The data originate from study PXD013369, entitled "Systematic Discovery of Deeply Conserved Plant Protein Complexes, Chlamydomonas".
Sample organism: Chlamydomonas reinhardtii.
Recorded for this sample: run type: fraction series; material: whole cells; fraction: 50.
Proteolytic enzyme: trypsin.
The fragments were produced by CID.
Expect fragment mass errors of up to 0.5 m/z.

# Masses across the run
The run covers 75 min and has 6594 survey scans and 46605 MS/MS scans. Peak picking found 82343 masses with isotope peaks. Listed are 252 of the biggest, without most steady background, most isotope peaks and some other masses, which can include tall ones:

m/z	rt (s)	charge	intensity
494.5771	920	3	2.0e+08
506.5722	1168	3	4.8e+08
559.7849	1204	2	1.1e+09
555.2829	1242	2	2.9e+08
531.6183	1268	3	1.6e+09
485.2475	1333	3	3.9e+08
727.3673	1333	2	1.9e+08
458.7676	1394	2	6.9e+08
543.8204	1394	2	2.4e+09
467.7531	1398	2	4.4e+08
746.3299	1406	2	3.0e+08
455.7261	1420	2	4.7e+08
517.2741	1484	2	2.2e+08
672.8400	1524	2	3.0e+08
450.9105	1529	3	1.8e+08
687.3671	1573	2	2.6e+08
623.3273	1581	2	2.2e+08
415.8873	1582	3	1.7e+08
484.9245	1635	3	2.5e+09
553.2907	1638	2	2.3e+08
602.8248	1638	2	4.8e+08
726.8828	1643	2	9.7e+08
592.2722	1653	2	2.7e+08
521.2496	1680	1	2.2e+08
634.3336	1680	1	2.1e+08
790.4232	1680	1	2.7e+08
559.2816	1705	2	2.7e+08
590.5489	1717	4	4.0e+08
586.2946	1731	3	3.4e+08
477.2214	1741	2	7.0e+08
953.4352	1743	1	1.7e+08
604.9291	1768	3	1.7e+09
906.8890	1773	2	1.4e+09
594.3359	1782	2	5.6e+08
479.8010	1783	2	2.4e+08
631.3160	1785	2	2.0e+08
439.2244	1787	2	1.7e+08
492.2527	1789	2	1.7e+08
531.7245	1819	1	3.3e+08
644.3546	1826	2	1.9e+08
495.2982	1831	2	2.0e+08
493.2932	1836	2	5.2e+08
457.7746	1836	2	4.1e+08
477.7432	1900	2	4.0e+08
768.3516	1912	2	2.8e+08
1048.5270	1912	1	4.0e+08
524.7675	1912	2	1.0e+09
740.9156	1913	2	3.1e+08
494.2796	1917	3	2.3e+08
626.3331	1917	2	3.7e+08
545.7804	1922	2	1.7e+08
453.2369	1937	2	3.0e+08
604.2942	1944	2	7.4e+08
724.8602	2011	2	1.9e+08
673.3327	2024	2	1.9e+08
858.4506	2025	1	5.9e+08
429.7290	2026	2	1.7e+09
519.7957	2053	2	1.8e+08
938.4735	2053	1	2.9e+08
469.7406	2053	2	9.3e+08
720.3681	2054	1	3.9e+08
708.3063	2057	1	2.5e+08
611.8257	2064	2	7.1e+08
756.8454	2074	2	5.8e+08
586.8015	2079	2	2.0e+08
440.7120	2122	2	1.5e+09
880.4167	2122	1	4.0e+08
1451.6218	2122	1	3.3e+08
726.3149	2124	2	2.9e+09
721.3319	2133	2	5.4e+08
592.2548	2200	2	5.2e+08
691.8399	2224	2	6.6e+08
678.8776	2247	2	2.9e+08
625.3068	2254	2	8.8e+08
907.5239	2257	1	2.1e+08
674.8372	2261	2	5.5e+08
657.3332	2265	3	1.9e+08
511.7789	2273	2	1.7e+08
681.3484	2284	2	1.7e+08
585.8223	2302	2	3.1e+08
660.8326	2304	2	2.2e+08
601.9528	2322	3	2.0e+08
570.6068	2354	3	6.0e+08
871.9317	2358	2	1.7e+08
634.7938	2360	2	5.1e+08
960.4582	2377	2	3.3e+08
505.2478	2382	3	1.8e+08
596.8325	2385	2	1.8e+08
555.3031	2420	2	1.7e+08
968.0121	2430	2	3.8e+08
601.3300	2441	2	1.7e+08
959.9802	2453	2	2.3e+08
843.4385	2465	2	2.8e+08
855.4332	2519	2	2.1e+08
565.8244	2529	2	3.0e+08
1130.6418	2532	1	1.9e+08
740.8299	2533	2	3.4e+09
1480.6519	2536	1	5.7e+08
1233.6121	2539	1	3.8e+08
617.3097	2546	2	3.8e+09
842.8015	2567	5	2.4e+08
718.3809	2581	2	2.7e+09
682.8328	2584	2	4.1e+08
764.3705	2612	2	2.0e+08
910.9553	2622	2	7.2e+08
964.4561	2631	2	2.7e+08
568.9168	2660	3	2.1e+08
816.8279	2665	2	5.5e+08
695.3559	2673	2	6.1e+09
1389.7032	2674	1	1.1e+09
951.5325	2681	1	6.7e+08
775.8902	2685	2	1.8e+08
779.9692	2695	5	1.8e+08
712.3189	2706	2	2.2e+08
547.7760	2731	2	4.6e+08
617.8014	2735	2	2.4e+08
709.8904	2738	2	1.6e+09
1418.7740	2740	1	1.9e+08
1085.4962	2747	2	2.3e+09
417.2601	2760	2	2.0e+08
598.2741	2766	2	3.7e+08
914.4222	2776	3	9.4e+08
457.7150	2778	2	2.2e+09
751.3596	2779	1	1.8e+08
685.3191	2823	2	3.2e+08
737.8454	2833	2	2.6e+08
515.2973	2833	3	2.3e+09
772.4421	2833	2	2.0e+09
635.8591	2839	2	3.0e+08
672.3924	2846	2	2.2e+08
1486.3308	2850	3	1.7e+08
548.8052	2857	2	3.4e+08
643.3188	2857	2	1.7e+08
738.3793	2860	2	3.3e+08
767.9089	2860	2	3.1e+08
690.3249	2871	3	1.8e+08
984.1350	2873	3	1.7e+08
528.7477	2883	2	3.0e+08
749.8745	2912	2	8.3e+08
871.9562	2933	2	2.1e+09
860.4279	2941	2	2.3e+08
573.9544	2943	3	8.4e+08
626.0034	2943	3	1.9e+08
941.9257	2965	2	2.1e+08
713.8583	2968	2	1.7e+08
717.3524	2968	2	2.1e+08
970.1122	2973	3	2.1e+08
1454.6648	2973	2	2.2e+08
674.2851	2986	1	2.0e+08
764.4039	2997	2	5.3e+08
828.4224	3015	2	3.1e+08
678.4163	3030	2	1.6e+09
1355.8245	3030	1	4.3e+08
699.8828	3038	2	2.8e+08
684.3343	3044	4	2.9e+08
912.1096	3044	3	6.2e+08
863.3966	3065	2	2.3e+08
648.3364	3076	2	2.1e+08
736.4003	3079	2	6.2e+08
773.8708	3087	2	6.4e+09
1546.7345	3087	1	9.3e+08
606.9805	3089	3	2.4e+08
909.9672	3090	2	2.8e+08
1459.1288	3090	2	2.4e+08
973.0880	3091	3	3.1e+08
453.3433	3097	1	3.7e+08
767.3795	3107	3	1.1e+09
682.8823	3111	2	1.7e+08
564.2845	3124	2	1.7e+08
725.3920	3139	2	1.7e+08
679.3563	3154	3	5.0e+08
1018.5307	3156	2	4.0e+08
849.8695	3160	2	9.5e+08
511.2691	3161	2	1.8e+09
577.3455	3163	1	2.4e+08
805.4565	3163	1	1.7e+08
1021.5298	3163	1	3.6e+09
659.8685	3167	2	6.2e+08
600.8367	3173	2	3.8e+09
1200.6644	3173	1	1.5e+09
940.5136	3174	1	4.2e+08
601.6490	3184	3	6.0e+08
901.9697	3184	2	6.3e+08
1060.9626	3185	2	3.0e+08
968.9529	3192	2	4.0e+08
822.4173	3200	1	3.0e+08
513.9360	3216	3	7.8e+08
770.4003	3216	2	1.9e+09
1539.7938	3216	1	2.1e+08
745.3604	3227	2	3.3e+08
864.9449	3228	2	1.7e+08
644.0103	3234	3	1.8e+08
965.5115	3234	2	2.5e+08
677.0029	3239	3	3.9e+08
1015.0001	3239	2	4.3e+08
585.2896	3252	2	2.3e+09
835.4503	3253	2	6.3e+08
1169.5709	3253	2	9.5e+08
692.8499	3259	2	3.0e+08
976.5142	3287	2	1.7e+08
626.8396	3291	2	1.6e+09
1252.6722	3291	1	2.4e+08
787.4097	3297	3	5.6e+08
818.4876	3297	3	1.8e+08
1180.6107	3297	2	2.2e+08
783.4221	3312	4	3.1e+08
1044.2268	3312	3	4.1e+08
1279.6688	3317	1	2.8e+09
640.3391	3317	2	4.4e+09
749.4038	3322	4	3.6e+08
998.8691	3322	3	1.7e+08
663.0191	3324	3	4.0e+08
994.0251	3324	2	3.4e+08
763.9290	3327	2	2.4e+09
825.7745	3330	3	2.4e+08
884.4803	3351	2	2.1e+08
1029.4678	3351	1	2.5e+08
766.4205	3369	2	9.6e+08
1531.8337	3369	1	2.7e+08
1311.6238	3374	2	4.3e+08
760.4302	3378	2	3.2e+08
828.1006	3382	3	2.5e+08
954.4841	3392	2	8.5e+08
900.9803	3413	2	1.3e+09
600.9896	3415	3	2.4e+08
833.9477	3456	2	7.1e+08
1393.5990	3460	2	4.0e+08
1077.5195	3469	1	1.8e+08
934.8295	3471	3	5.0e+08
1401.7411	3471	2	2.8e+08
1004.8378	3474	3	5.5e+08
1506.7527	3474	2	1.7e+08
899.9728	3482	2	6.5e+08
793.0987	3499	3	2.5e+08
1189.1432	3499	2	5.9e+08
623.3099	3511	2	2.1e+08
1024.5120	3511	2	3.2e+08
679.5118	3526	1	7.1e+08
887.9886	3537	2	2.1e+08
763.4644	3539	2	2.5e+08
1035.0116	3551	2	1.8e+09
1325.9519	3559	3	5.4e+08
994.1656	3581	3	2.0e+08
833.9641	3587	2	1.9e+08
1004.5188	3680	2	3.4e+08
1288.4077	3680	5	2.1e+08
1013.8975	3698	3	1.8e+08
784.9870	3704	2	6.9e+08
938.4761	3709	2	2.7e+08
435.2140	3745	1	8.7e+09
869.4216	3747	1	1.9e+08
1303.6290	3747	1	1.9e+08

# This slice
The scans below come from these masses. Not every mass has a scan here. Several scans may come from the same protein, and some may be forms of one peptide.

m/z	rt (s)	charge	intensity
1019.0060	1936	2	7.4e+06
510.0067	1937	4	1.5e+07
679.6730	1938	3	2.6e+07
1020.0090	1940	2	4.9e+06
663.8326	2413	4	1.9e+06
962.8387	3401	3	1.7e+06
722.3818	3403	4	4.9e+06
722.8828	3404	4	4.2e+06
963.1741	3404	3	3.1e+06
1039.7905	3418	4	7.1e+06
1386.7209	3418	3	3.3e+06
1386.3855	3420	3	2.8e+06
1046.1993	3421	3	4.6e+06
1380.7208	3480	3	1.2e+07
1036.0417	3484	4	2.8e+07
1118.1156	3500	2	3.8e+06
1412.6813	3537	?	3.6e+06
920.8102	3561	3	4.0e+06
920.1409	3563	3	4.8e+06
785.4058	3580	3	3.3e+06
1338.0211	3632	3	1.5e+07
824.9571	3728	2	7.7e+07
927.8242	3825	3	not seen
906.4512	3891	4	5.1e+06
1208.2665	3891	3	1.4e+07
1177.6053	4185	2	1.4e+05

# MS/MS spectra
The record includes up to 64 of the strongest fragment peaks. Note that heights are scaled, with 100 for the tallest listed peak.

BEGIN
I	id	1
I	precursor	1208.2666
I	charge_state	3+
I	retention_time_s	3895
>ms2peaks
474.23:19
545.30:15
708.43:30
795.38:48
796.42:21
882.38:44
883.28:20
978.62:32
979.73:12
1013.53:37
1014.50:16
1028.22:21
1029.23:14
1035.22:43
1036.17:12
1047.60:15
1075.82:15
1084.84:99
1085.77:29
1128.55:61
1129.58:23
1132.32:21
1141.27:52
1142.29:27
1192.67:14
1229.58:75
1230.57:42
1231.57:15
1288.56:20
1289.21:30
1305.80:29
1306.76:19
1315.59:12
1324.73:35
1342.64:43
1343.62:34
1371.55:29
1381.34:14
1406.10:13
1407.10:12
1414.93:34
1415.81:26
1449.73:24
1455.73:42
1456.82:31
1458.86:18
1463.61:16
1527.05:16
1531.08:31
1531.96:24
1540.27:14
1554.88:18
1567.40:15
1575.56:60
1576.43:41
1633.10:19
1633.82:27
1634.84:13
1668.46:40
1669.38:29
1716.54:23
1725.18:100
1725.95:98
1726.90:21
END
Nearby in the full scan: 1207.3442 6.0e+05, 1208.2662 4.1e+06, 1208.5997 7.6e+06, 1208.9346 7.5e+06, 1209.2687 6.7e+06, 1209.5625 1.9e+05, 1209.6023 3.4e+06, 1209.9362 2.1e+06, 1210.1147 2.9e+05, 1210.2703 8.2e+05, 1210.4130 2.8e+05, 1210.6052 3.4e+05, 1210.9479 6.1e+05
Shortlist:
- IALTTAEYLAYEC[Carbamidomethyl]GYHVLVILTDMSSYADALR 0.99
What each peak is:
- 474.23: y4
- 545.30: y5
- 708.43: y6
- 795.38: y7
- 882.38: y8
- 1013.53: y9
- 1128.55: y10
- 1229.58: y11
- 1342.64: y12
- 1455.73: y13
- 1554.88: y14
- 1288.56: y22(2+)
- 1527.05: y26(2+)
- 1047.60: b10
- 978.62: b17(2+)
- 1035.22: b18(2+)
- 1084.84: b19(2+)
- 1141.27: b20(2+)
- 1305.80: b23(2+)
- 1414.93: b25(2+)
- 1575.56: b28(2+)
- 1633.10: b29(2+)
- 1668.46: b30(2+)
- 1725.18: b31(2+)
- 1192.67: b11-H2O
- 1132.32: b20-H2O(2+)
- 1075.82: y28(3+) or b19-H2O(2+)
- 1371.55: b24(2+) or y24-H2O(2+)
- 796.42: y7 isotope
- 883.28: y8 isotope
- 1014.50: y9 isotope
- 1129.58: y10 isotope
- 1230.57: y11 isotope
- 1343.62: y12 isotope
- 1456.82: y13 isotope

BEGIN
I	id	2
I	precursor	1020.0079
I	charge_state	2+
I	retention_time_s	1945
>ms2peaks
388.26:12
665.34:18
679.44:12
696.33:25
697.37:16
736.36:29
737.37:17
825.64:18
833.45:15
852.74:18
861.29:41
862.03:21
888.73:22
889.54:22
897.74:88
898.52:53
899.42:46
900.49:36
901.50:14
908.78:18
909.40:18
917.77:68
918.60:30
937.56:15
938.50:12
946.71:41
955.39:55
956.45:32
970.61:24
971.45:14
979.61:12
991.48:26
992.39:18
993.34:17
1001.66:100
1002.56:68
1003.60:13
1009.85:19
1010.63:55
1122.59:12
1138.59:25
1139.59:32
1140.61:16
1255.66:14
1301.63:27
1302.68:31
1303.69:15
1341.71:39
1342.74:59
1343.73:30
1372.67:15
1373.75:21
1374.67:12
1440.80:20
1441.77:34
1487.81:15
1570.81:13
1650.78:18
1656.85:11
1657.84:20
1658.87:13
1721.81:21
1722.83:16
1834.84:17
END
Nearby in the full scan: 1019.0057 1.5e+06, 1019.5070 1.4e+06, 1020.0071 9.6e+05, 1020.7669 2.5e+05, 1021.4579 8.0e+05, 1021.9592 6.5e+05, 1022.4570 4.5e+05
Shortlist:
- KDHSEVSN[Deamidated]QLYANYAIGK at M+1 0.90
What each peak is:
- 388.26: y4
- 665.34: y6
- 736.36: y7
- 1140.61: y10
- 1255.66: y11
- 1342.74: y12
- 1441.77: y13
- 1570.81: y14
- 1657.84: y15
- 955.39: y17(2+)
- 696.33: b6
- 1139.59: b10
- 1302.68: b11
- 1373.75: b12
- 1487.81: b13
- 1650.78: b14
- 1721.81: b15
- 1834.84: b16
- 679.44: b6-NH3
- 1122.59: b10-NH3
- 946.71: b17(2+) or y17-H2O(2+)
- 1010.63: parent-H2O(2+)
- 737.37: y7 isotope
- 1303.69: b11 isotope
- 1343.73: y12 isotope
- 1374.67: b12 isotope
- 1658.87: y15 isotope
- 1722.83: b15 isotope

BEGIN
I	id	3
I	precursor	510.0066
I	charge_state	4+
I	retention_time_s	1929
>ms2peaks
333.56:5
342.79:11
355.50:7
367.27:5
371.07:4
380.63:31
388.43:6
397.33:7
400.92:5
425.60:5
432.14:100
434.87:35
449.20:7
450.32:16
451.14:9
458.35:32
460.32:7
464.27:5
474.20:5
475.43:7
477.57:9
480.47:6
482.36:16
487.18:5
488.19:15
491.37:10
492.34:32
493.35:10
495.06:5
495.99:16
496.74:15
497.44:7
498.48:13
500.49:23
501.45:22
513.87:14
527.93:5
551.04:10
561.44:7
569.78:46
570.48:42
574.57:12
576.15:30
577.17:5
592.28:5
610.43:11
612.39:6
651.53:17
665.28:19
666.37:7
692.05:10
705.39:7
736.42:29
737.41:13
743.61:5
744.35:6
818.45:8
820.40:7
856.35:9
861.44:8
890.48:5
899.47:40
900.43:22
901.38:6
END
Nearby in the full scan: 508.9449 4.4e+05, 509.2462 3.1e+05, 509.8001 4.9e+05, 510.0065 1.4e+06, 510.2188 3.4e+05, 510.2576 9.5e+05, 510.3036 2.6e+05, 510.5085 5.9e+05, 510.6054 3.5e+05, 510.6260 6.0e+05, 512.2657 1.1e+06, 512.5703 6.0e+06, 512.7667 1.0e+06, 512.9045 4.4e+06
Shortlist:
- KDHSEVSNQLYANYAIGK 0.98
What each peak is:
- 665.28: y6
- 736.42: y7
- 899.47: y8
- 342.79: b9(3+)
- 569.78: b10(2+)
- 380.63: b10(3+)
- 651.53: b11(2+)
- 434.87: b11(3+)
- 458.35: b12(3+)
- 574.57: b15(3+)
- 450.32: y8(2+) or b4-H2O
- 666.37: y6 isotope
- 737.41: y7 isotope
- 900.43: y8 isotope

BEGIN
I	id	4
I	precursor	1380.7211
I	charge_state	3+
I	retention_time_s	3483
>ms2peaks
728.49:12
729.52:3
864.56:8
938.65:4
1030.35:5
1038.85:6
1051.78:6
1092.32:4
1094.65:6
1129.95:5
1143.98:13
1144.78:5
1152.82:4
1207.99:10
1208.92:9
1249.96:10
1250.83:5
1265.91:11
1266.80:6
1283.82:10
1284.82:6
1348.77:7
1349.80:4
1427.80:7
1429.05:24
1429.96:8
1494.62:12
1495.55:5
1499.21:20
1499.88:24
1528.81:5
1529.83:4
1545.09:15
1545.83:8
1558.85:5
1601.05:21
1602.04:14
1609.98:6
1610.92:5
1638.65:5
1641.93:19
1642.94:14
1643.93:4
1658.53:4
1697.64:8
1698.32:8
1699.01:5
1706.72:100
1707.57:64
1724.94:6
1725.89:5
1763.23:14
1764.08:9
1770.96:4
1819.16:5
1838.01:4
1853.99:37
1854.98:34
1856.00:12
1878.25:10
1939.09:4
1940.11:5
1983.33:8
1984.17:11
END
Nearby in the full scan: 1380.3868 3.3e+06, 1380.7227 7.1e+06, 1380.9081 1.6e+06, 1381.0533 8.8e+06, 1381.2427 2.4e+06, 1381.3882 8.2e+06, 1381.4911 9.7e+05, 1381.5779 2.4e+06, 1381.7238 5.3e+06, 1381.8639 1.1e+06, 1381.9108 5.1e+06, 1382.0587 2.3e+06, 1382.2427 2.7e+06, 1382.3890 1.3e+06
Shortlist:
- KGSITQLPILTMPN[Deamidated]DDITHPIPDLTGYITEGQIYIDR 0.85
- KGSITQLPILTMPNDDITHPIPDLTGYITEGQIYIDR at M+1 0.05
What each peak is (best match):
- 864.56: y7
- 1094.65: y9
- 1427.80: y12
- 1528.81: y13
- 1641.93: y14
- 1853.99: y16
- 1207.99: y21(2+)
- 1265.91: y22(2+)
- 1429.05: y25(2+)
- 1494.62: y26(2+)
- 1545.09: y27(2+)
- 1706.72: y30(2+)
- 1763.23: y31(2+)
- 1878.25: y33(2+)
- 728.49: b7
- 938.65: b9
- 1051.78: b10
- 1152.82: b11
- 1283.82: b12
- 1610.92: b15
- 1940.11: b18
- 1143.98: b21(2+)
- 729.52: b7 isotope
- 1284.82: b12 isotope
- 1529.83: y13 isotope
- 1642.94: y14 isotope
- 1854.98: y16 isotope

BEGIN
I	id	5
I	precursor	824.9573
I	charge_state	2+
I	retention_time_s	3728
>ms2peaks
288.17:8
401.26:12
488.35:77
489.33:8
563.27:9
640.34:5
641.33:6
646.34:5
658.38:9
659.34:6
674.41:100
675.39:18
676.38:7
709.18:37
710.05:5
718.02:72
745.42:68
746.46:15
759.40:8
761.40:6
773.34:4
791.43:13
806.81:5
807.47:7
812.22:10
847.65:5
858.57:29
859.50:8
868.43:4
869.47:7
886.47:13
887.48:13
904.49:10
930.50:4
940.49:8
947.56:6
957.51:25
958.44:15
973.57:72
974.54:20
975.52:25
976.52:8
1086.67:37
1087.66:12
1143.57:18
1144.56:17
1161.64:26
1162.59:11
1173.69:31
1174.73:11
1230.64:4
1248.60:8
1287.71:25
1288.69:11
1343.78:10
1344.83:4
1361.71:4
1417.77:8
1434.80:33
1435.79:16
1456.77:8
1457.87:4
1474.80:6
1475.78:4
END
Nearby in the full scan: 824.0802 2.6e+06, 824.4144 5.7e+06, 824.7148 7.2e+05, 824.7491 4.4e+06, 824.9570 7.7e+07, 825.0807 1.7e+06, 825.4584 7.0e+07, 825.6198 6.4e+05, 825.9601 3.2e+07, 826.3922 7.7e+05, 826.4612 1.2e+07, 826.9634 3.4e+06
Shortlist:
- TIFNSLDLAWSLLR 0.99
What each peak is:
- 288.17: y2
- 401.26: y3
- 488.35: y4
- 674.41: y5
- 745.42: y6
- 858.57: y7
- 973.57: y8
- 1086.67: y9
- 1173.69: y10
- 1287.71: y11
- 1434.80: y12
- 718.02: y12(2+)
- 563.27: b5
- 676.38: b6
- 791.43: b7
- 904.49: b8
- 975.52: b9
- 1161.64: b10
- 1248.60: b11
- 1361.71: b12
- 1474.80: b13
- 1417.77: y12-NH3
- 658.38: b6-H2O
- 773.34: b7-H2O
- 886.47: b8-H2O
- 887.48: b8-NH3
- 957.51: b9-H2O
- 1143.57: b10-H2O
- 1230.64: b11-H2O
- 1343.78: b12-H2O
- 1456.77: b13-H2O
- 947.56: a9
- 489.33: y4 isotope
- 675.39: y5 isotope
- 746.46: y6 isotope
- 859.50: y7 isotope
- 958.44: b9-H2O isotope
- 974.54: y8 isotope
- 976.52: b9 isotope
- 1087.66: y9 isotope
- 1162.59: b10 isotope
- 1174.73: y10 isotope
- 1288.69: y11 isotope
- 1435.79: y12 isotope
- 1475.78: b13 isotope

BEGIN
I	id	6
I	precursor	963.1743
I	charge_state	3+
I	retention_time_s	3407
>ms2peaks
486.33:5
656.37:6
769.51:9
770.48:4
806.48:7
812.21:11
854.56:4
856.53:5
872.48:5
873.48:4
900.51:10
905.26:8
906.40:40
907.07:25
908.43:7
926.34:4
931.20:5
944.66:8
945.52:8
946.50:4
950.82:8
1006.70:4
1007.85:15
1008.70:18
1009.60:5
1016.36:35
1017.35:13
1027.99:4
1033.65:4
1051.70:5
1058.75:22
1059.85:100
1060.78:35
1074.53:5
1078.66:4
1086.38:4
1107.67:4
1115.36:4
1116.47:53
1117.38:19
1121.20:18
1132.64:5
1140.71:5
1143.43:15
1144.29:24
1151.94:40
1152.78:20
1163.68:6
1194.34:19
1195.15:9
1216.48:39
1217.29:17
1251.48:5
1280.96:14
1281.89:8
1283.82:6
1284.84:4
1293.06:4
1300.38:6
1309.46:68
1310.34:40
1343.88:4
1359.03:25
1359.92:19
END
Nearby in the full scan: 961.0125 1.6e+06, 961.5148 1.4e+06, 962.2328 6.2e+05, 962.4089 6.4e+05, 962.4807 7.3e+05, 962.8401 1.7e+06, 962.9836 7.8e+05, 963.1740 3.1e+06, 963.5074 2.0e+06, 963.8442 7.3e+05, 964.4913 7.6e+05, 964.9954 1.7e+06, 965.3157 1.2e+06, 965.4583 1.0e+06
Shortlist:
- AVVGEEALSSEDLLYLEFLEKFEKK at M+1 0.90
What each peak is:
- 1016.36: y16(2+)
- 1059.85: y17(2+)
- 1116.47: y18(2+)
- 1151.94: y19(2+)
- 1216.48: y20(2+)
- 1280.96: y21(2+)
- 1309.46: y22(2+)
- 1359.03: y23(2+)
- 906.40: y23(3+)
- 656.37: b7
- 769.51: b8
- 856.53: b9
- 770.48: b8 isotope

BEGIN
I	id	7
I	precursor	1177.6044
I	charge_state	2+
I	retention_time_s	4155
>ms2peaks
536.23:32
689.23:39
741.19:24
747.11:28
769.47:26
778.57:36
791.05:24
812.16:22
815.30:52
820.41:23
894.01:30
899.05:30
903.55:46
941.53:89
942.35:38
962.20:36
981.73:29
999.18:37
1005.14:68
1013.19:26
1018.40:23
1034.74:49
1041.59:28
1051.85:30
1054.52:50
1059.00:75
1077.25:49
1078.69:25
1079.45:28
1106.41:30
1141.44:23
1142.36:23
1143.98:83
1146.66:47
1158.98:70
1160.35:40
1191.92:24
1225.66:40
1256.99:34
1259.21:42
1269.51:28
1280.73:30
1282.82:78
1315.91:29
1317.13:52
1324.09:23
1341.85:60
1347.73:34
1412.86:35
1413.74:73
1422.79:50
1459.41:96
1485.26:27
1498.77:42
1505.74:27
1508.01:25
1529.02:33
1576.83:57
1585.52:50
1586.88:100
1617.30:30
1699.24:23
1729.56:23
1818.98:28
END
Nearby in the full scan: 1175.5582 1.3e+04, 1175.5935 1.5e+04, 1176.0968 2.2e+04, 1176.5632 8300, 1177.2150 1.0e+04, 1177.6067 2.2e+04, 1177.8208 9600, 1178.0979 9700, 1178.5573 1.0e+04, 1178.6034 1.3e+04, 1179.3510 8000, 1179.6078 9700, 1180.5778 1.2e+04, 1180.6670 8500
Shortlist:
- AVVGEEALSSEDLLYLEFLEK 0.90
What each peak is:
- 536.23: y4
- 778.57: y6
- 941.53: y7
- 1054.52: y8
- 1282.82: y10
- 1498.77: y12
- 769.47: b8
- 1413.74: b14
- 1576.83: b15
- 1818.98: b17
- 942.35: y7 isotope

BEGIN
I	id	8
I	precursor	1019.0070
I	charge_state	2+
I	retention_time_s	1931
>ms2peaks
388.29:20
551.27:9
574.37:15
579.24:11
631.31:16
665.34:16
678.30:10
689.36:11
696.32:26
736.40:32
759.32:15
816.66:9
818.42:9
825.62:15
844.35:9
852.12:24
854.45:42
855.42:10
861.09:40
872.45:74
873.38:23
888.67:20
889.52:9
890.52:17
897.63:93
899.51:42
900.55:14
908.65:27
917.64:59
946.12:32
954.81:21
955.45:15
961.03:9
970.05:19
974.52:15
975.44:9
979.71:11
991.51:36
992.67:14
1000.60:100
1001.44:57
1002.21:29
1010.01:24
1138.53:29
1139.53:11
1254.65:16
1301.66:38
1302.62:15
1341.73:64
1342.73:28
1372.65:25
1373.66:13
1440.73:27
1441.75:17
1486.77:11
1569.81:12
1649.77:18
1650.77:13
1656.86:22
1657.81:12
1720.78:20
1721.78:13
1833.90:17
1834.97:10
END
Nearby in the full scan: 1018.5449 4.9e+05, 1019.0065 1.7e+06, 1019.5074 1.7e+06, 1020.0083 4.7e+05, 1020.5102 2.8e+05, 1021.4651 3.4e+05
Same neutral mass as scan 3, in a different charge state and at about the same time. The peaks in common include that scan's y6, y7 and y8.
Shortlist:
- KDHSEVSNQLYANYAIGK 0.99
What each peak is:
- 388.29: y4
- 551.27: y5
- 665.34: y6
- 736.40: y7
- 899.51: y8
- 1254.65: y11
- 1341.73: y12
- 1440.73: y13
- 1569.81: y14
- 1656.86: y15
- 897.63: y16(2+)
- 955.45: y17(2+)
- 696.32: b6
- 1138.53: b10
- 1301.66: b11
- 1372.65: b12
- 1486.77: b13
- 1649.77: b14
- 825.62: b14(2+)
- 1720.78: b15
- 861.09: b15(2+)
- 1833.90: b16
- 917.64: b16(2+)
- 579.24: b5-H2O
- 678.30: b6-H2O
- 946.12: b17(2+) or y17-H2O(2+)
- 1010.01: parent-H2O(2+)
- 900.55: y8 isotope
- 1139.53: b10 isotope
- 1302.62: b11 isotope
- 1342.73: y12 isotope
- 1373.66: b12 isotope
- 1441.75: y13 isotope
- 1650.77: b14 isotope
- 1657.81: y15 isotope
- 1721.78: b15 isotope
- 1834.97: b16 isotope

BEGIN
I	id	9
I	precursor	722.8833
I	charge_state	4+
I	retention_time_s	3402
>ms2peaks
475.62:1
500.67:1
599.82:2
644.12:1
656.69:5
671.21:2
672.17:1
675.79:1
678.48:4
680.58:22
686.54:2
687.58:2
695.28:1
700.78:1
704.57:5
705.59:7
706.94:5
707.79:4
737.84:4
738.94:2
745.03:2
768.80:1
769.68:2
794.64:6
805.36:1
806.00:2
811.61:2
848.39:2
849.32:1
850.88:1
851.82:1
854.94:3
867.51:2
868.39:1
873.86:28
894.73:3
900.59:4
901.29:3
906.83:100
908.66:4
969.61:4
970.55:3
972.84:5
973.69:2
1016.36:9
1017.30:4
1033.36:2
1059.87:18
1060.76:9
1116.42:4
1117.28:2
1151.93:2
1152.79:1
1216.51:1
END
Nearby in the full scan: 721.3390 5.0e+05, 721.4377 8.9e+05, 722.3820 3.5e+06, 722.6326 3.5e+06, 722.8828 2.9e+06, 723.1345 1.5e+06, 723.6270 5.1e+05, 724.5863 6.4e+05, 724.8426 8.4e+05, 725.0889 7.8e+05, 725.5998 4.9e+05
Shortlist:
- AVVGEEALSSEDLLYLEFLEKFEKK at M+2 0.75
- something unlisted 0.25
What each peak is:
- 1016.36: y16(2+)
- 1059.87: y17(2+)

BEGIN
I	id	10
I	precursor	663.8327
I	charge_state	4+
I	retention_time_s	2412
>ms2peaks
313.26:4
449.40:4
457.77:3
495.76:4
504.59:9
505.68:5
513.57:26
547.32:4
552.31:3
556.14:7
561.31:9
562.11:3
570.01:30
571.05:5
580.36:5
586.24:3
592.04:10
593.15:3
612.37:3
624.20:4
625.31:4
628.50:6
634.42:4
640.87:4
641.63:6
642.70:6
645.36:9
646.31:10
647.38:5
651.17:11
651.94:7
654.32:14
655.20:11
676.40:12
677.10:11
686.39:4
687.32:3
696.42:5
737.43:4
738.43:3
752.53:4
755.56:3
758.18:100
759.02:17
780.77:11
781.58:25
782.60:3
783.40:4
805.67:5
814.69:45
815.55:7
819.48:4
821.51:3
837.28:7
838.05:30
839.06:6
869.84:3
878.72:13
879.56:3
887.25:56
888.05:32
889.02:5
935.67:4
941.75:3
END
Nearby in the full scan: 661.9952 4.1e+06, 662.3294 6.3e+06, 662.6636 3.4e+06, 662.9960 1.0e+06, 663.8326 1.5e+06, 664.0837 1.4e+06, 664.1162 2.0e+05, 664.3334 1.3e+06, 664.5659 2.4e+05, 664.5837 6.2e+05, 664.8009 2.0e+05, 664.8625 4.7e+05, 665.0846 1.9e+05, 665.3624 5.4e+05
Shortlist:
- KDHSEVSNQLYANYAIGKDVAAMK 0.90
What each peak is:
- 634.42: y6
- 819.48: y8
- 640.87: y12(2+)
- 676.40: y13(2+)
- 814.69: y15(2+)
- 878.72: y16(2+)
- 935.67: y17(2+)
- 696.42: b6
- 783.40: b7
- 513.57: b9(2+)
- 570.01: b10(2+)
- 651.17: b11(2+)
- 758.18: y14(2+) or y21(3+)

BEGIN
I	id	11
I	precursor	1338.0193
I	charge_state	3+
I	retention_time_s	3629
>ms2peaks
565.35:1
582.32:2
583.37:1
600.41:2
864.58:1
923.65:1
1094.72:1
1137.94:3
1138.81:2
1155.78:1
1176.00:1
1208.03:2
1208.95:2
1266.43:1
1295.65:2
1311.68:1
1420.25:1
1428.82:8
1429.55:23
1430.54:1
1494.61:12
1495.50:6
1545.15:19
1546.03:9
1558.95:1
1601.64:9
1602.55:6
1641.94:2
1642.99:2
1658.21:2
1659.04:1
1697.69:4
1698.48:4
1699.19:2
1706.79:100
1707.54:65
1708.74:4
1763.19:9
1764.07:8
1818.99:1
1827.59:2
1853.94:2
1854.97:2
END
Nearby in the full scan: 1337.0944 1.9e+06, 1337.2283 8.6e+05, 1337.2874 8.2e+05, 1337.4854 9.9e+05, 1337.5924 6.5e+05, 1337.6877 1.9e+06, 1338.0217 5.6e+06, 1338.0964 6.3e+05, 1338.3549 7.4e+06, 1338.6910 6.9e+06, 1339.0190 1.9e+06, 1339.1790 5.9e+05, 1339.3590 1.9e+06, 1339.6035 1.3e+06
Shortlist:
- GSITQLPILTMPN[Deamidated]DDITHPIPDLTGYITEGQIYIDR 0.35
- GSITQLPILTMPNDDITHPIPDLTGYITEGQIYIDR at M+1 0.15
- GSITQLPILTMPNDDITHPIPDLTGYITEGQ[Deamidated]IYIDR 0.10
- something unlisted 0.40
What each peak is (best match):
- 1641.94: y14
- 1853.94: y16
- 1429.55: y25(2+)
- 1494.61: y26(2+)
- 1545.15: y27(2+)
- 1601.64: y28(2+)
- 1706.79: y30(2+)
- 1763.19: y31(2+)
- 582.32: b6-H2O
- 1642.99: y14 isotope
- 1854.97: y16 isotope

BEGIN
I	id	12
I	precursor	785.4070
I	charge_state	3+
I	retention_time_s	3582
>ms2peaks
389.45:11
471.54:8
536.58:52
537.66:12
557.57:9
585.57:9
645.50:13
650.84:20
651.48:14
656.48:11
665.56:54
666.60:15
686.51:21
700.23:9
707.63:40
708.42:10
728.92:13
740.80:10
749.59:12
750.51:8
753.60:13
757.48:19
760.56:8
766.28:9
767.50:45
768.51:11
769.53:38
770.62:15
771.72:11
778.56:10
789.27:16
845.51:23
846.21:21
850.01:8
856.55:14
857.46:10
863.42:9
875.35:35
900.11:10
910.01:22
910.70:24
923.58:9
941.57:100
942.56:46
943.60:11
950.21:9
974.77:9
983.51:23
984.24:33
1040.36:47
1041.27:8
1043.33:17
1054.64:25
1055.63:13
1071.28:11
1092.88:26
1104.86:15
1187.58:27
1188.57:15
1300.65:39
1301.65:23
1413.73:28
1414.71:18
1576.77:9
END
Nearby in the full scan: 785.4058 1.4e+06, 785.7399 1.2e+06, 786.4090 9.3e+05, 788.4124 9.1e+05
Same neutral mass as scan 7, in a different charge state, but 10 min earlier. The peaks in common include that scan's b8, b14, b15, y6, y7 and y8.
Shortlist:
- AVVGEEALSSEDLLYLEFLEK 0.99
What each peak is:
- 665.56: y5
- 778.56: y6
- 941.57: y7
- 471.54: y7(2+)
- 1054.64: y8
- 850.01: y14(2+)
- 950.21: y16(2+)
- 1043.33: y18(2+)
- 1092.88: y19(2+)
- 656.48: b7
- 769.53: b8
- 856.55: b9
- 1187.58: b12
- 1300.65: b13
- 650.84: b13(2+)
- 1413.73: b14
- 707.63: b14(2+)
- 1576.77: b15
- 789.27: b15(2+)
- 845.51: b16(2+)
- 910.01: b17(2+)
- 983.51: b18(2+)
- 1040.36: b19(2+)
- 1104.86: b20(2+)
- 760.56: y6-H2O
- 923.58: y7-H2O
- 974.77: b18-H2O(2+)
- 536.58: b11(2+) or y4
- 666.60: y5 isotope
- 770.62: b8 isotope
- 857.46: b9 isotope
- 942.56: y7 isotope
- 1055.63: y8 isotope
- 1188.57: b12 isotope
- 1301.65: b13 isotope
- 1414.71: b14 isotope

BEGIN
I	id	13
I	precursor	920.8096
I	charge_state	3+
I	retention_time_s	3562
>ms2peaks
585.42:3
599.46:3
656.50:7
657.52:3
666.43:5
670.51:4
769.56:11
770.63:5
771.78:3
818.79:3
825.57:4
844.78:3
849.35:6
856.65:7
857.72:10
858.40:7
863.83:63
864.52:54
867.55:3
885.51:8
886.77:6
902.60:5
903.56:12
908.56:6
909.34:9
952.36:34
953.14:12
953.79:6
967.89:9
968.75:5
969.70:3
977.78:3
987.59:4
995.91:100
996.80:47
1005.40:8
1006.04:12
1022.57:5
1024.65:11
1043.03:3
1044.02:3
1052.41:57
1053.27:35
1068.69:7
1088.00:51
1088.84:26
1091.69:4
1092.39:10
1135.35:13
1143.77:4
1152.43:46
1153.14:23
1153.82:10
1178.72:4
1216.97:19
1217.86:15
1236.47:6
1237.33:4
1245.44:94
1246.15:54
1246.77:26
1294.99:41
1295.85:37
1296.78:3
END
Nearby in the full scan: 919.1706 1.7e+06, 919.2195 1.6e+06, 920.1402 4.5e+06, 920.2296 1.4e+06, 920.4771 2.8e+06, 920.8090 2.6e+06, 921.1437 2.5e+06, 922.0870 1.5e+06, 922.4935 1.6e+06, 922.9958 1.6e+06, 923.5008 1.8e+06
Shortlist:
- AVVGEEALSSEDLLYLEFLEKFEK at M+2 0.90
What each peak is:
- 908.56: y14(2+)
- 952.36: y15(2+)
- 995.91: y16(2+)
- 1052.41: y17(2+)
- 1088.00: y18(2+)
- 1152.43: y19(2+)
- 1216.97: y20(2+)
- 1245.44: y21(2+)
- 1294.99: y22(2+)
- 863.83: y22(3+)
- 656.50: b7
- 769.56: b8
- 657.52: b7 isotope
- 770.63: b8 isotope

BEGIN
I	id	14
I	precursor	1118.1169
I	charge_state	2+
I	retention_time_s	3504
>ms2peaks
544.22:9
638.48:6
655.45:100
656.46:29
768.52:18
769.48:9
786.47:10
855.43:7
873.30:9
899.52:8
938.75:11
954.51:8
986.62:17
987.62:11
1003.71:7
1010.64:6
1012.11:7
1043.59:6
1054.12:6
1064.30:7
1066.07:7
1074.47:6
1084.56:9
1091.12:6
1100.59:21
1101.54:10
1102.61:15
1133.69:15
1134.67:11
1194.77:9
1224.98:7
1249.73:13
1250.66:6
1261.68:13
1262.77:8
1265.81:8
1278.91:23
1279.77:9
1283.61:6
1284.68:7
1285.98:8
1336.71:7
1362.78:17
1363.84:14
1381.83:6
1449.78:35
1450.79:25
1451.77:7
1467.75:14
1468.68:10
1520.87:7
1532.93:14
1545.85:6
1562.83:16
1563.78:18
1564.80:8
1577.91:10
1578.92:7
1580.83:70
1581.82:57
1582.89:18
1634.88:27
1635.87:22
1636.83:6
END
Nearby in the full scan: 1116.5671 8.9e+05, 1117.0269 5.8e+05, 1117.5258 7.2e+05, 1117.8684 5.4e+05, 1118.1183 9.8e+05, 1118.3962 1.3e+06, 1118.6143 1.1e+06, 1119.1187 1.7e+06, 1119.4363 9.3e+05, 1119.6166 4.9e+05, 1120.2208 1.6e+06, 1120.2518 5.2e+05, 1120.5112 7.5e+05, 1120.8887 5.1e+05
Shortlist:
- VLFLQGGASTQFSMIPLNLAK 0.99
What each peak is:
- 655.45: y6
- 768.52: y7
- 899.52: y8
- 986.62: y9
- 1133.69: y10
- 1261.68: y11
- 1362.78: y12
- 1449.78: y13
- 1520.87: y14
- 1577.91: y15
- 1634.88: y16
- 938.75: y18(2+)
- 1012.11: y19(2+)
- 786.47: b8
- 1102.61: b11
- 1249.73: b12
- 1336.71: b13
- 1467.75: b14
- 1580.83: b15
- 638.48: y6-NH3
- 855.43: b9-H2O
- 1084.56: b11-H2O
- 1562.83: b15-H2O
- 1563.78: b15-NH3
- 656.46: y6 isotope
- 987.62: y9 isotope
- 1134.67: y10 isotope
- 1250.66: b12 isotope
- 1262.77: y11 isotope
- 1363.84: y12 isotope
- 1450.79: y13 isotope
- 1468.68: b14 isotope
- 1564.80: b15-NH3 isotope
- 1578.92: y15 isotope
- 1581.82: b15 isotope
- 1635.87: y16 isotope

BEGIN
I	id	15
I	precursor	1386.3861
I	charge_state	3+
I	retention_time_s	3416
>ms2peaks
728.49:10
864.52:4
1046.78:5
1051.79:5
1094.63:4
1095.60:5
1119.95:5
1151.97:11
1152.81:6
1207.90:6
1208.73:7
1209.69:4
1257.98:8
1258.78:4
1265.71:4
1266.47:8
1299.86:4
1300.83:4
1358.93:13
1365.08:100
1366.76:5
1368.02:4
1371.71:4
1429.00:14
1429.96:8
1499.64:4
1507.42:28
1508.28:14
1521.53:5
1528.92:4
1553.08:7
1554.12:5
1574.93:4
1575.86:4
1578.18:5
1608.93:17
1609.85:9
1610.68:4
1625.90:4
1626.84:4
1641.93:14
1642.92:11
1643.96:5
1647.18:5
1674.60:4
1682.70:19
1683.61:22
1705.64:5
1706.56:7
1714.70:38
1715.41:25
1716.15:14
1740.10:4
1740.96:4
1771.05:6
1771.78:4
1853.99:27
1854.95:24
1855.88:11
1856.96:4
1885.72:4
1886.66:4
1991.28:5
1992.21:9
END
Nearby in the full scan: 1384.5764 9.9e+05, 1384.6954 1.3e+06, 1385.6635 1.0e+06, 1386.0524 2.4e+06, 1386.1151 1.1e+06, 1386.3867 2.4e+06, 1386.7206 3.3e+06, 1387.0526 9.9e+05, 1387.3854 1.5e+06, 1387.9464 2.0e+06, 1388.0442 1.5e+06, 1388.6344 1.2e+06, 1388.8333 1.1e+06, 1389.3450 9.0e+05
Shortlist:
- KGSITQLPILTM[Oxidation]PNDDITHPIPDLTGYITEGQIYIDR at M+2 0.80
- KGSITQLPILTM[Oxidation]PN[Deamidated]DDITHPIPDLTGYITEGQIYIDR at M+1 0.20
What each peak is (best match):
- 864.52: y7
- 1094.63: y9
- 1528.92: y13
- 1641.93: y14
- 1265.71: y22(2+)
- 1429.00: y25(2+)
- 1553.08: y27(2+)
- 1714.70: y30(2+)
- 1771.05: y31(2+)
- 1885.72: y33(2+)
- 728.49: b7
- 1051.79: b10
- 1299.86: b12
- 1625.90: b15
- 1046.78: b19(2+)
- 1365.08: b25(2+)
- 1991.28: b36(2+)
- 1608.93: b15-NH3
- 1151.97: y20(2+) or b21(2+)
- 1853.99: y16 or b17
- 1609.85: b15-NH3 isotope
- 1626.84: b15 isotope
- 1642.92: y14 isotope

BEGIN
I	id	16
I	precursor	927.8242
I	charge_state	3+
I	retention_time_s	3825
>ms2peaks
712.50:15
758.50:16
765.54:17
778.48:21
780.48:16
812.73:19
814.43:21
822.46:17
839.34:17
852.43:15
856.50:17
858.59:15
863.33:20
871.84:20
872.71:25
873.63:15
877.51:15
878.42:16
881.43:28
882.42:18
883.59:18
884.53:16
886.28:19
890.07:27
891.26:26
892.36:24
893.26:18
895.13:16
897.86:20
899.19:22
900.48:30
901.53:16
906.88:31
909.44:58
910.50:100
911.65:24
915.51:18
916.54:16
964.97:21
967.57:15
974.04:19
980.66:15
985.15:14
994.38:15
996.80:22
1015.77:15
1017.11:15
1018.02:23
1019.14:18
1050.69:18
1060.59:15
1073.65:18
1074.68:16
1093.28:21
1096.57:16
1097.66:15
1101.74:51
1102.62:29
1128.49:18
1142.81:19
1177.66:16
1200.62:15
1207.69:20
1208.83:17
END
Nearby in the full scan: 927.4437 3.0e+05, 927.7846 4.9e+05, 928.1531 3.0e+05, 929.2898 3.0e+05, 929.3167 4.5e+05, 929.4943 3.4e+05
Shortlist: unidentified

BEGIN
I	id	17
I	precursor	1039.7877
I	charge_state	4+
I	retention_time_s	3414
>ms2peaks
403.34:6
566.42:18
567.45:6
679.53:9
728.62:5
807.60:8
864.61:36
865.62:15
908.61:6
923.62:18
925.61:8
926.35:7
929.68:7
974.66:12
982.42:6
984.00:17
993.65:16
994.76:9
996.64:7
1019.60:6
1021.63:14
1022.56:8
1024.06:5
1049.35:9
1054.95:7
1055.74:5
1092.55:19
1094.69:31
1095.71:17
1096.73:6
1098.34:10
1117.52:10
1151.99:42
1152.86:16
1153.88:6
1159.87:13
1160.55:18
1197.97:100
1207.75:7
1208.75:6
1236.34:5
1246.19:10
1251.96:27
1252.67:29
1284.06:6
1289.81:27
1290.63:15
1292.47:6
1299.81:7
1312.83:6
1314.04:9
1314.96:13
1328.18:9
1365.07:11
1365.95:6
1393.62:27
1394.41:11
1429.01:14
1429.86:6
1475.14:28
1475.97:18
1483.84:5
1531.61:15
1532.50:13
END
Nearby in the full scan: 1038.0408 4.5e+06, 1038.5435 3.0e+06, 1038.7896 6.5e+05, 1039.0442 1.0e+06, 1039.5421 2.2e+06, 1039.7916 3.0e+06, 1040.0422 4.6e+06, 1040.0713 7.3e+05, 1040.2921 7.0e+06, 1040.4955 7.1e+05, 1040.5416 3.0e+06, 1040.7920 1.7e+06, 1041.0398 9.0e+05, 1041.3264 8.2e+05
Relative to scan 4, this peptide measures about 15.98 Da heavier. Recurring here: scan 4's b7, y7 and y9. Moved by the same mass: that scan's b12 to 1299.81.
Shortlist:
- KGSITQLPILTM[Oxidation]PN[Deamidated]DDITHPIPDLTGYITEGQIYIDR 0.55
- KGSITQLPILTM[Oxidation]PNDDITHPIPDLTGYITEGQIYIDR at M+1 0.35
What each peak is (best match):
- 403.34: y3
- 566.42: y4
- 679.53: y5
- 864.61: y7
- 993.65: y8
- 1094.69: y9
- 1207.75: y10
- 1151.99: y20(2+)
- 728.62: b7
- 1299.81: b12
- 1314.96: b24(2+)
- 1117.52: b31(3+)
- 1197.97: b33(3+)
- 1328.18: b36(3+)
- 984.00: b27(3+) or y17(2+)
- 567.45: y4 isotope
- 865.62: y7 isotope
- 994.76: y8 isotope

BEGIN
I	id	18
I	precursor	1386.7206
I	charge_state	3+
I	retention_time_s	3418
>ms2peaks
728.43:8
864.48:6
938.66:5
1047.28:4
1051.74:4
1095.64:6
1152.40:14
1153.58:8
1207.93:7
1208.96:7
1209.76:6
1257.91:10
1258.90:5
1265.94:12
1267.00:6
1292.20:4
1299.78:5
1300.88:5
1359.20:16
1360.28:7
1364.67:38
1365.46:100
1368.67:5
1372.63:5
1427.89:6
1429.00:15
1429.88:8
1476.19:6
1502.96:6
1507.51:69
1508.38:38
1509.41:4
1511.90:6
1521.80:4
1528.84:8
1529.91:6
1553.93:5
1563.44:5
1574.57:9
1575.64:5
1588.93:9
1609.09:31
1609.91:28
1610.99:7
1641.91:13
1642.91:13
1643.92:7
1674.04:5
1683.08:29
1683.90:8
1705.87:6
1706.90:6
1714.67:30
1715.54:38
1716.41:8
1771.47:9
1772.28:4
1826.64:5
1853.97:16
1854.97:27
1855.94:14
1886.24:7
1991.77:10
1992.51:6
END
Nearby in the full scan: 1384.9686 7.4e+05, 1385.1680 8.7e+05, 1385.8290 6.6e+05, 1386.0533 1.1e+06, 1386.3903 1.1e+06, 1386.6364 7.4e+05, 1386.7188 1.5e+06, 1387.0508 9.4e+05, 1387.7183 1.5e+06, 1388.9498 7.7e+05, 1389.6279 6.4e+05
Shortlist:
- KGSITQLPILTM[Oxidation]PN[Deamidated]DDITHPIPDLTGYITEGQIYIDR at M+2 0.70
- KGSITQLPILTM[Oxidation]PNDDITHPIPDLTGYITEGQIYIDR at M+3 0.20
What each peak is (best match):
- 864.48: y7
- 1528.84: y13
- 1641.91: y14
- 1853.97: y16
- 1265.94: y22(2+)
- 1429.00: y25(2+)
- 1502.96: y26(2+)
- 1714.67: y30(2+)
- 1771.47: y31(2+)
- 1886.24: y33(2+)
- 728.43: b7
- 938.66: b9
- 1051.74: b10
- 1299.78: b12
- 1511.90: b14
- 1854.97: b17
- 1047.28: b19(2+)
- 1095.64: b20(2+)
- 1152.40: b21(2+)
- 1365.46: b25(2+)
- 1991.77: b36(2+)
- 1705.87: y30-H2O(2+)
- 1257.91: y33(3+) or b23(2+)
- 1529.91: y13 isotope
- 1642.91: y14 isotope
- 1855.94: b17 isotope

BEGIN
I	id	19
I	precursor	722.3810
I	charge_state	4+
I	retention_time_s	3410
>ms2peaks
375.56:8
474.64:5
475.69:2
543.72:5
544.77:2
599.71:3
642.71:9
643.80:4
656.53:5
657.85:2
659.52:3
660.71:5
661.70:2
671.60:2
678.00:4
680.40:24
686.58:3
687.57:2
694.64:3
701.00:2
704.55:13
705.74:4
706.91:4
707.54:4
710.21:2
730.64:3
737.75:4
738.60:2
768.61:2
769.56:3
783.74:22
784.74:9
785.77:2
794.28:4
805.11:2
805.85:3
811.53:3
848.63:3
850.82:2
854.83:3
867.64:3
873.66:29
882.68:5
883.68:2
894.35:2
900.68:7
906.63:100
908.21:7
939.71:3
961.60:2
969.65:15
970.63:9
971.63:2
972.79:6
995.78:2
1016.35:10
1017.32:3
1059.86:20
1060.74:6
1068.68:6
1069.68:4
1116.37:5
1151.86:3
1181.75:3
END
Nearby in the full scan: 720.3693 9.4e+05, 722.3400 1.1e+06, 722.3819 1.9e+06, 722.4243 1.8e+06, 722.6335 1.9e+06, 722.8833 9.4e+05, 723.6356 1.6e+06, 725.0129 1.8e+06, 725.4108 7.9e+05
Shortlist:
- AVVGEEALSSEDLLYLEFLEKFEKK 0.99
What each peak is:
- 1068.68: y8
- 1016.35: y16(2+)
- 1059.86: y17(2+)
- 1151.86: y19(2+)
- 906.63: y23(3+)
- 769.56: b8
- 707.54: b14(2+)
- 1069.68: y8 isotope

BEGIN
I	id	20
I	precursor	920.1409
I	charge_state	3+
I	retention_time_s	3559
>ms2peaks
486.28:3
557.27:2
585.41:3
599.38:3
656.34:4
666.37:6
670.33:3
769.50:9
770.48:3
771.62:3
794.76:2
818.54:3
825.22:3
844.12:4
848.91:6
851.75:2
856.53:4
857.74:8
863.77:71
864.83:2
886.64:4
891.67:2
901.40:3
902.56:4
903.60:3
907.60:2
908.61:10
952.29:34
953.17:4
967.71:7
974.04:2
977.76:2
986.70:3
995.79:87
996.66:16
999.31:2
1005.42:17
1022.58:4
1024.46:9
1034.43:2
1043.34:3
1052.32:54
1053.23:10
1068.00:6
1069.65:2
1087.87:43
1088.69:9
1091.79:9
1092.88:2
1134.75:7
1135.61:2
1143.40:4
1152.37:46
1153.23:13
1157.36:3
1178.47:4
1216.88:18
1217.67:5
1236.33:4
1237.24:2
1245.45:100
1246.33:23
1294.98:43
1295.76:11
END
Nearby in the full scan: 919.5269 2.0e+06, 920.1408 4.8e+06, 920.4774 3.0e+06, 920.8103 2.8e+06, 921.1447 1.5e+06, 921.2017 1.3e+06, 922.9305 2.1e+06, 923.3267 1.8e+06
Against scan 19, the neutral mass is about 128.09 Da lighter. Shared peaks include scan 19's b8. Moved by the same mass, divided by the ion's charge: that scan's y16(2+) to 952.29 (y15(2+) here), y17(2+) to 995.79 (y16(2+) here), y19(2+) to 1087.87 (y18(2+) here), y23(3+) to 863.77 (y22(3+) here).
Shortlist:
- AVVGEEALSSEDLLYLEFLEKFEK 0.90
What each peak is:
- 1069.65: y8
- 844.12: y13(2+)
- 908.61: y14(2+)
- 952.29: y15(2+)
- 995.79: y16(2+)
- 1052.32: y17(2+)
- 1087.87: y18(2+)
- 1152.37: y19(2+)
- 1216.88: y20(2+)
- 1245.45: y21(2+)
- 1294.98: y22(2+)
- 863.77: y22(3+)
- 656.34: b7
- 769.50: b8
- 856.53: b9
- 770.48: b8 isotope

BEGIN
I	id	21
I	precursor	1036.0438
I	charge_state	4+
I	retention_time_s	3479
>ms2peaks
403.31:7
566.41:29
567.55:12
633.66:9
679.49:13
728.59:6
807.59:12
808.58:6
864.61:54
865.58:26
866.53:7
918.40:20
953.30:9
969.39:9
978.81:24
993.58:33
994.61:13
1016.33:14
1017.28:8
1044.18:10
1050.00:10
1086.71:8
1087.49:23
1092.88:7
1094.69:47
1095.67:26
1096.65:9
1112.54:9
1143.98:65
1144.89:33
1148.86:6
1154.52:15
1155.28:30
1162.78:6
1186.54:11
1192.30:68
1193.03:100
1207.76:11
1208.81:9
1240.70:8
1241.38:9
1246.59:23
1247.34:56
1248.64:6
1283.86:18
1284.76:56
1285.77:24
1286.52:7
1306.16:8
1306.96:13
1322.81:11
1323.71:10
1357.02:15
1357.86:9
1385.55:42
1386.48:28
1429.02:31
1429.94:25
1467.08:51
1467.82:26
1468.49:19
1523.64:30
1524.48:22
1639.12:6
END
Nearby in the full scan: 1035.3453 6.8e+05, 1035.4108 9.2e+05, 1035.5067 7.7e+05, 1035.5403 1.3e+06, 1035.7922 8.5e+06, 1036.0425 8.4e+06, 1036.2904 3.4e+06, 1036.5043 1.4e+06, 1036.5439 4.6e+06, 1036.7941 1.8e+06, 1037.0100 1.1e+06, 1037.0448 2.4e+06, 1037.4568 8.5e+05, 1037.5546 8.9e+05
Shortlist:
- KGSITQLPILTMPNDDITHPIPDLTGYITEGQIYIDR at M+2 0.65
- KGSITQLPILTMPN[Deamidated]DDITHPIPDLTGYITEGQIYIDR at M+1 0.25
What each peak is (best match):
- 403.31: y3
- 566.41: y4
- 679.49: y5
- 807.59: y6
- 864.61: y7
- 993.58: y8
- 1094.69: y9
- 1207.76: y10
- 1429.02: y25(2+)
- 953.30: y25(3+)
- 728.59: b7
- 1283.86: b12
- 1087.49: b20(2+)
- 1143.98: b21(2+)
- 1306.16: b24(2+)
- 1357.02: b25(2+)
- 1385.55: b26(2+)
- 1467.08: b27(2+)
- 1523.64: b28(2+)
- 1016.33: b28(3+)
- 1050.00: b29(3+)
- 1154.52: b32(3+)
- 1192.30: b22(2+) or b33(3+)
- 567.55: y4 isotope
- 865.58: y7 isotope
- 994.61: y8 isotope
- 1095.67: y9 isotope
- 1208.81: y10 isotope

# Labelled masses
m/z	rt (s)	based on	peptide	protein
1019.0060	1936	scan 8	KDHSEVSNQLYANYAIGK	Vacuolar proton pump subunit B (A8IA45)
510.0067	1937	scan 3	KDHSEVSNQLYANYAIGK	Vacuolar proton pump subunit B (A8IA45)
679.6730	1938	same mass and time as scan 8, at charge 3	KDHSEVSNQLYANYAIGK	Vacuolar proton pump subunit B (A8IA45)
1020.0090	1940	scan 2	KDHSEVSN[Deamidated]QLYANYAIGK at M+1	Vacuolar proton pump subunit B (A8IA45)
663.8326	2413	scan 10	KDHSEVSNQLYANYAIGKDVAAMK	Vacuolar proton pump subunit B (A8IA45)
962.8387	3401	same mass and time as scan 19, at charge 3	AVVGEEALSSEDLLYLEFLEKFEKK	Vacuolar proton pump subunit B (A8IA45)
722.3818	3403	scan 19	AVVGEEALSSEDLLYLEFLEKFEKK	Vacuolar proton pump subunit B (A8IA45)
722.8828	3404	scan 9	AVVGEEALSSEDLLYLEFLEKFEKK at M+2 (uncertain)	Vacuolar proton pump subunit B (A8IA45), if the peptide is right
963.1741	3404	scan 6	AVVGEEALSSEDLLYLEFLEKFEKK at M+1	Vacuolar proton pump subunit B (A8IA45)
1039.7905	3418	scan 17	KGSITQLPILTM[Oxidation]PN[Deamidated]DDITHPIPDLTGYITEGQIYIDR (uncertain)	Vacuolar proton pump subunit B (A8IA45)
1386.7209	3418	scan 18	KGSITQLPILTM[Oxidation]PN[Deamidated]DDITHPIPDLTGYITEGQIYIDR at M+2 (uncertain)	Vacuolar proton pump subunit B (A8IA45)
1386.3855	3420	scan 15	KGSITQLPILTM[Oxidation]PNDDITHPIPDLTGYITEGQIYIDR at M+2 (uncertain)	Vacuolar proton pump subunit B (A8IA45)
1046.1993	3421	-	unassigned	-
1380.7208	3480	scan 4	KGSITQLPILTMPN[Deamidated]DDITHPIPDLTGYITEGQIYIDR	Vacuolar proton pump subunit B (A8IA45)
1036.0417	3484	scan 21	KGSITQLPILTMPNDDITHPIPDLTGYITEGQIYIDR at M+2 (uncertain)	Vacuolar proton pump subunit B (A8IA45)
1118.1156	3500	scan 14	VLFLQGGASTQFSMIPLNLAK	Phosphoserine aminotransferase (A8IH03)
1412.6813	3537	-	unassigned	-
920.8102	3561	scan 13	AVVGEEALSSEDLLYLEFLEKFEK at M+2	Vacuolar proton pump subunit B (A8IA45)
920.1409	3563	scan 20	AVVGEEALSSEDLLYLEFLEKFEK	Vacuolar proton pump subunit B (A8IA45)
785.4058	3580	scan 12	AVVGEEALSSEDLLYLEFLEK	Vacuolar proton pump subunit B (A8IA45)
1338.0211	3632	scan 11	GSITQLPILTMPN[Deamidated]DDITHPIPDLTGYITEGQIYIDR (only a guess)	Vacuolar proton pump subunit B (A8IA45), if the peptide is right
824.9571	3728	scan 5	TIFNSLDLAWSLLR	Vacuolar proton pump subunit B (A8IA45)
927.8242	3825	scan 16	unassigned	-
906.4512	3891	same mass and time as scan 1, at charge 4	IALTTAEYLAYEC[Carbamidomethyl]GYHVLVILTDMSSYADALR	Vacuolar proton pump subunit B (A8IA45)
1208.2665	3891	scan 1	IALTTAEYLAYEC[Carbamidomethyl]GYHVLVILTDMSSYADALR	Vacuolar proton pump subunit B (A8IA45)
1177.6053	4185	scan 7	AVVGEEALSSEDLLYLEFLEK	Vacuolar proton pump subunit B (A8IA45)

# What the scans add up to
- Scans 1, 2, 3, 4, 5, 6, 7, 8, 10, 12, 13, 15, 17, 18, 19, 20 and 21: 8 peptides of Vacuolar proton pump subunit B (CHLRE_02g076350v5, A8IA45). These scans cover residues 271-302, 339-375, 407-455 and 466-479 of its 504 residues. Scans 9 and 11 may belong here too.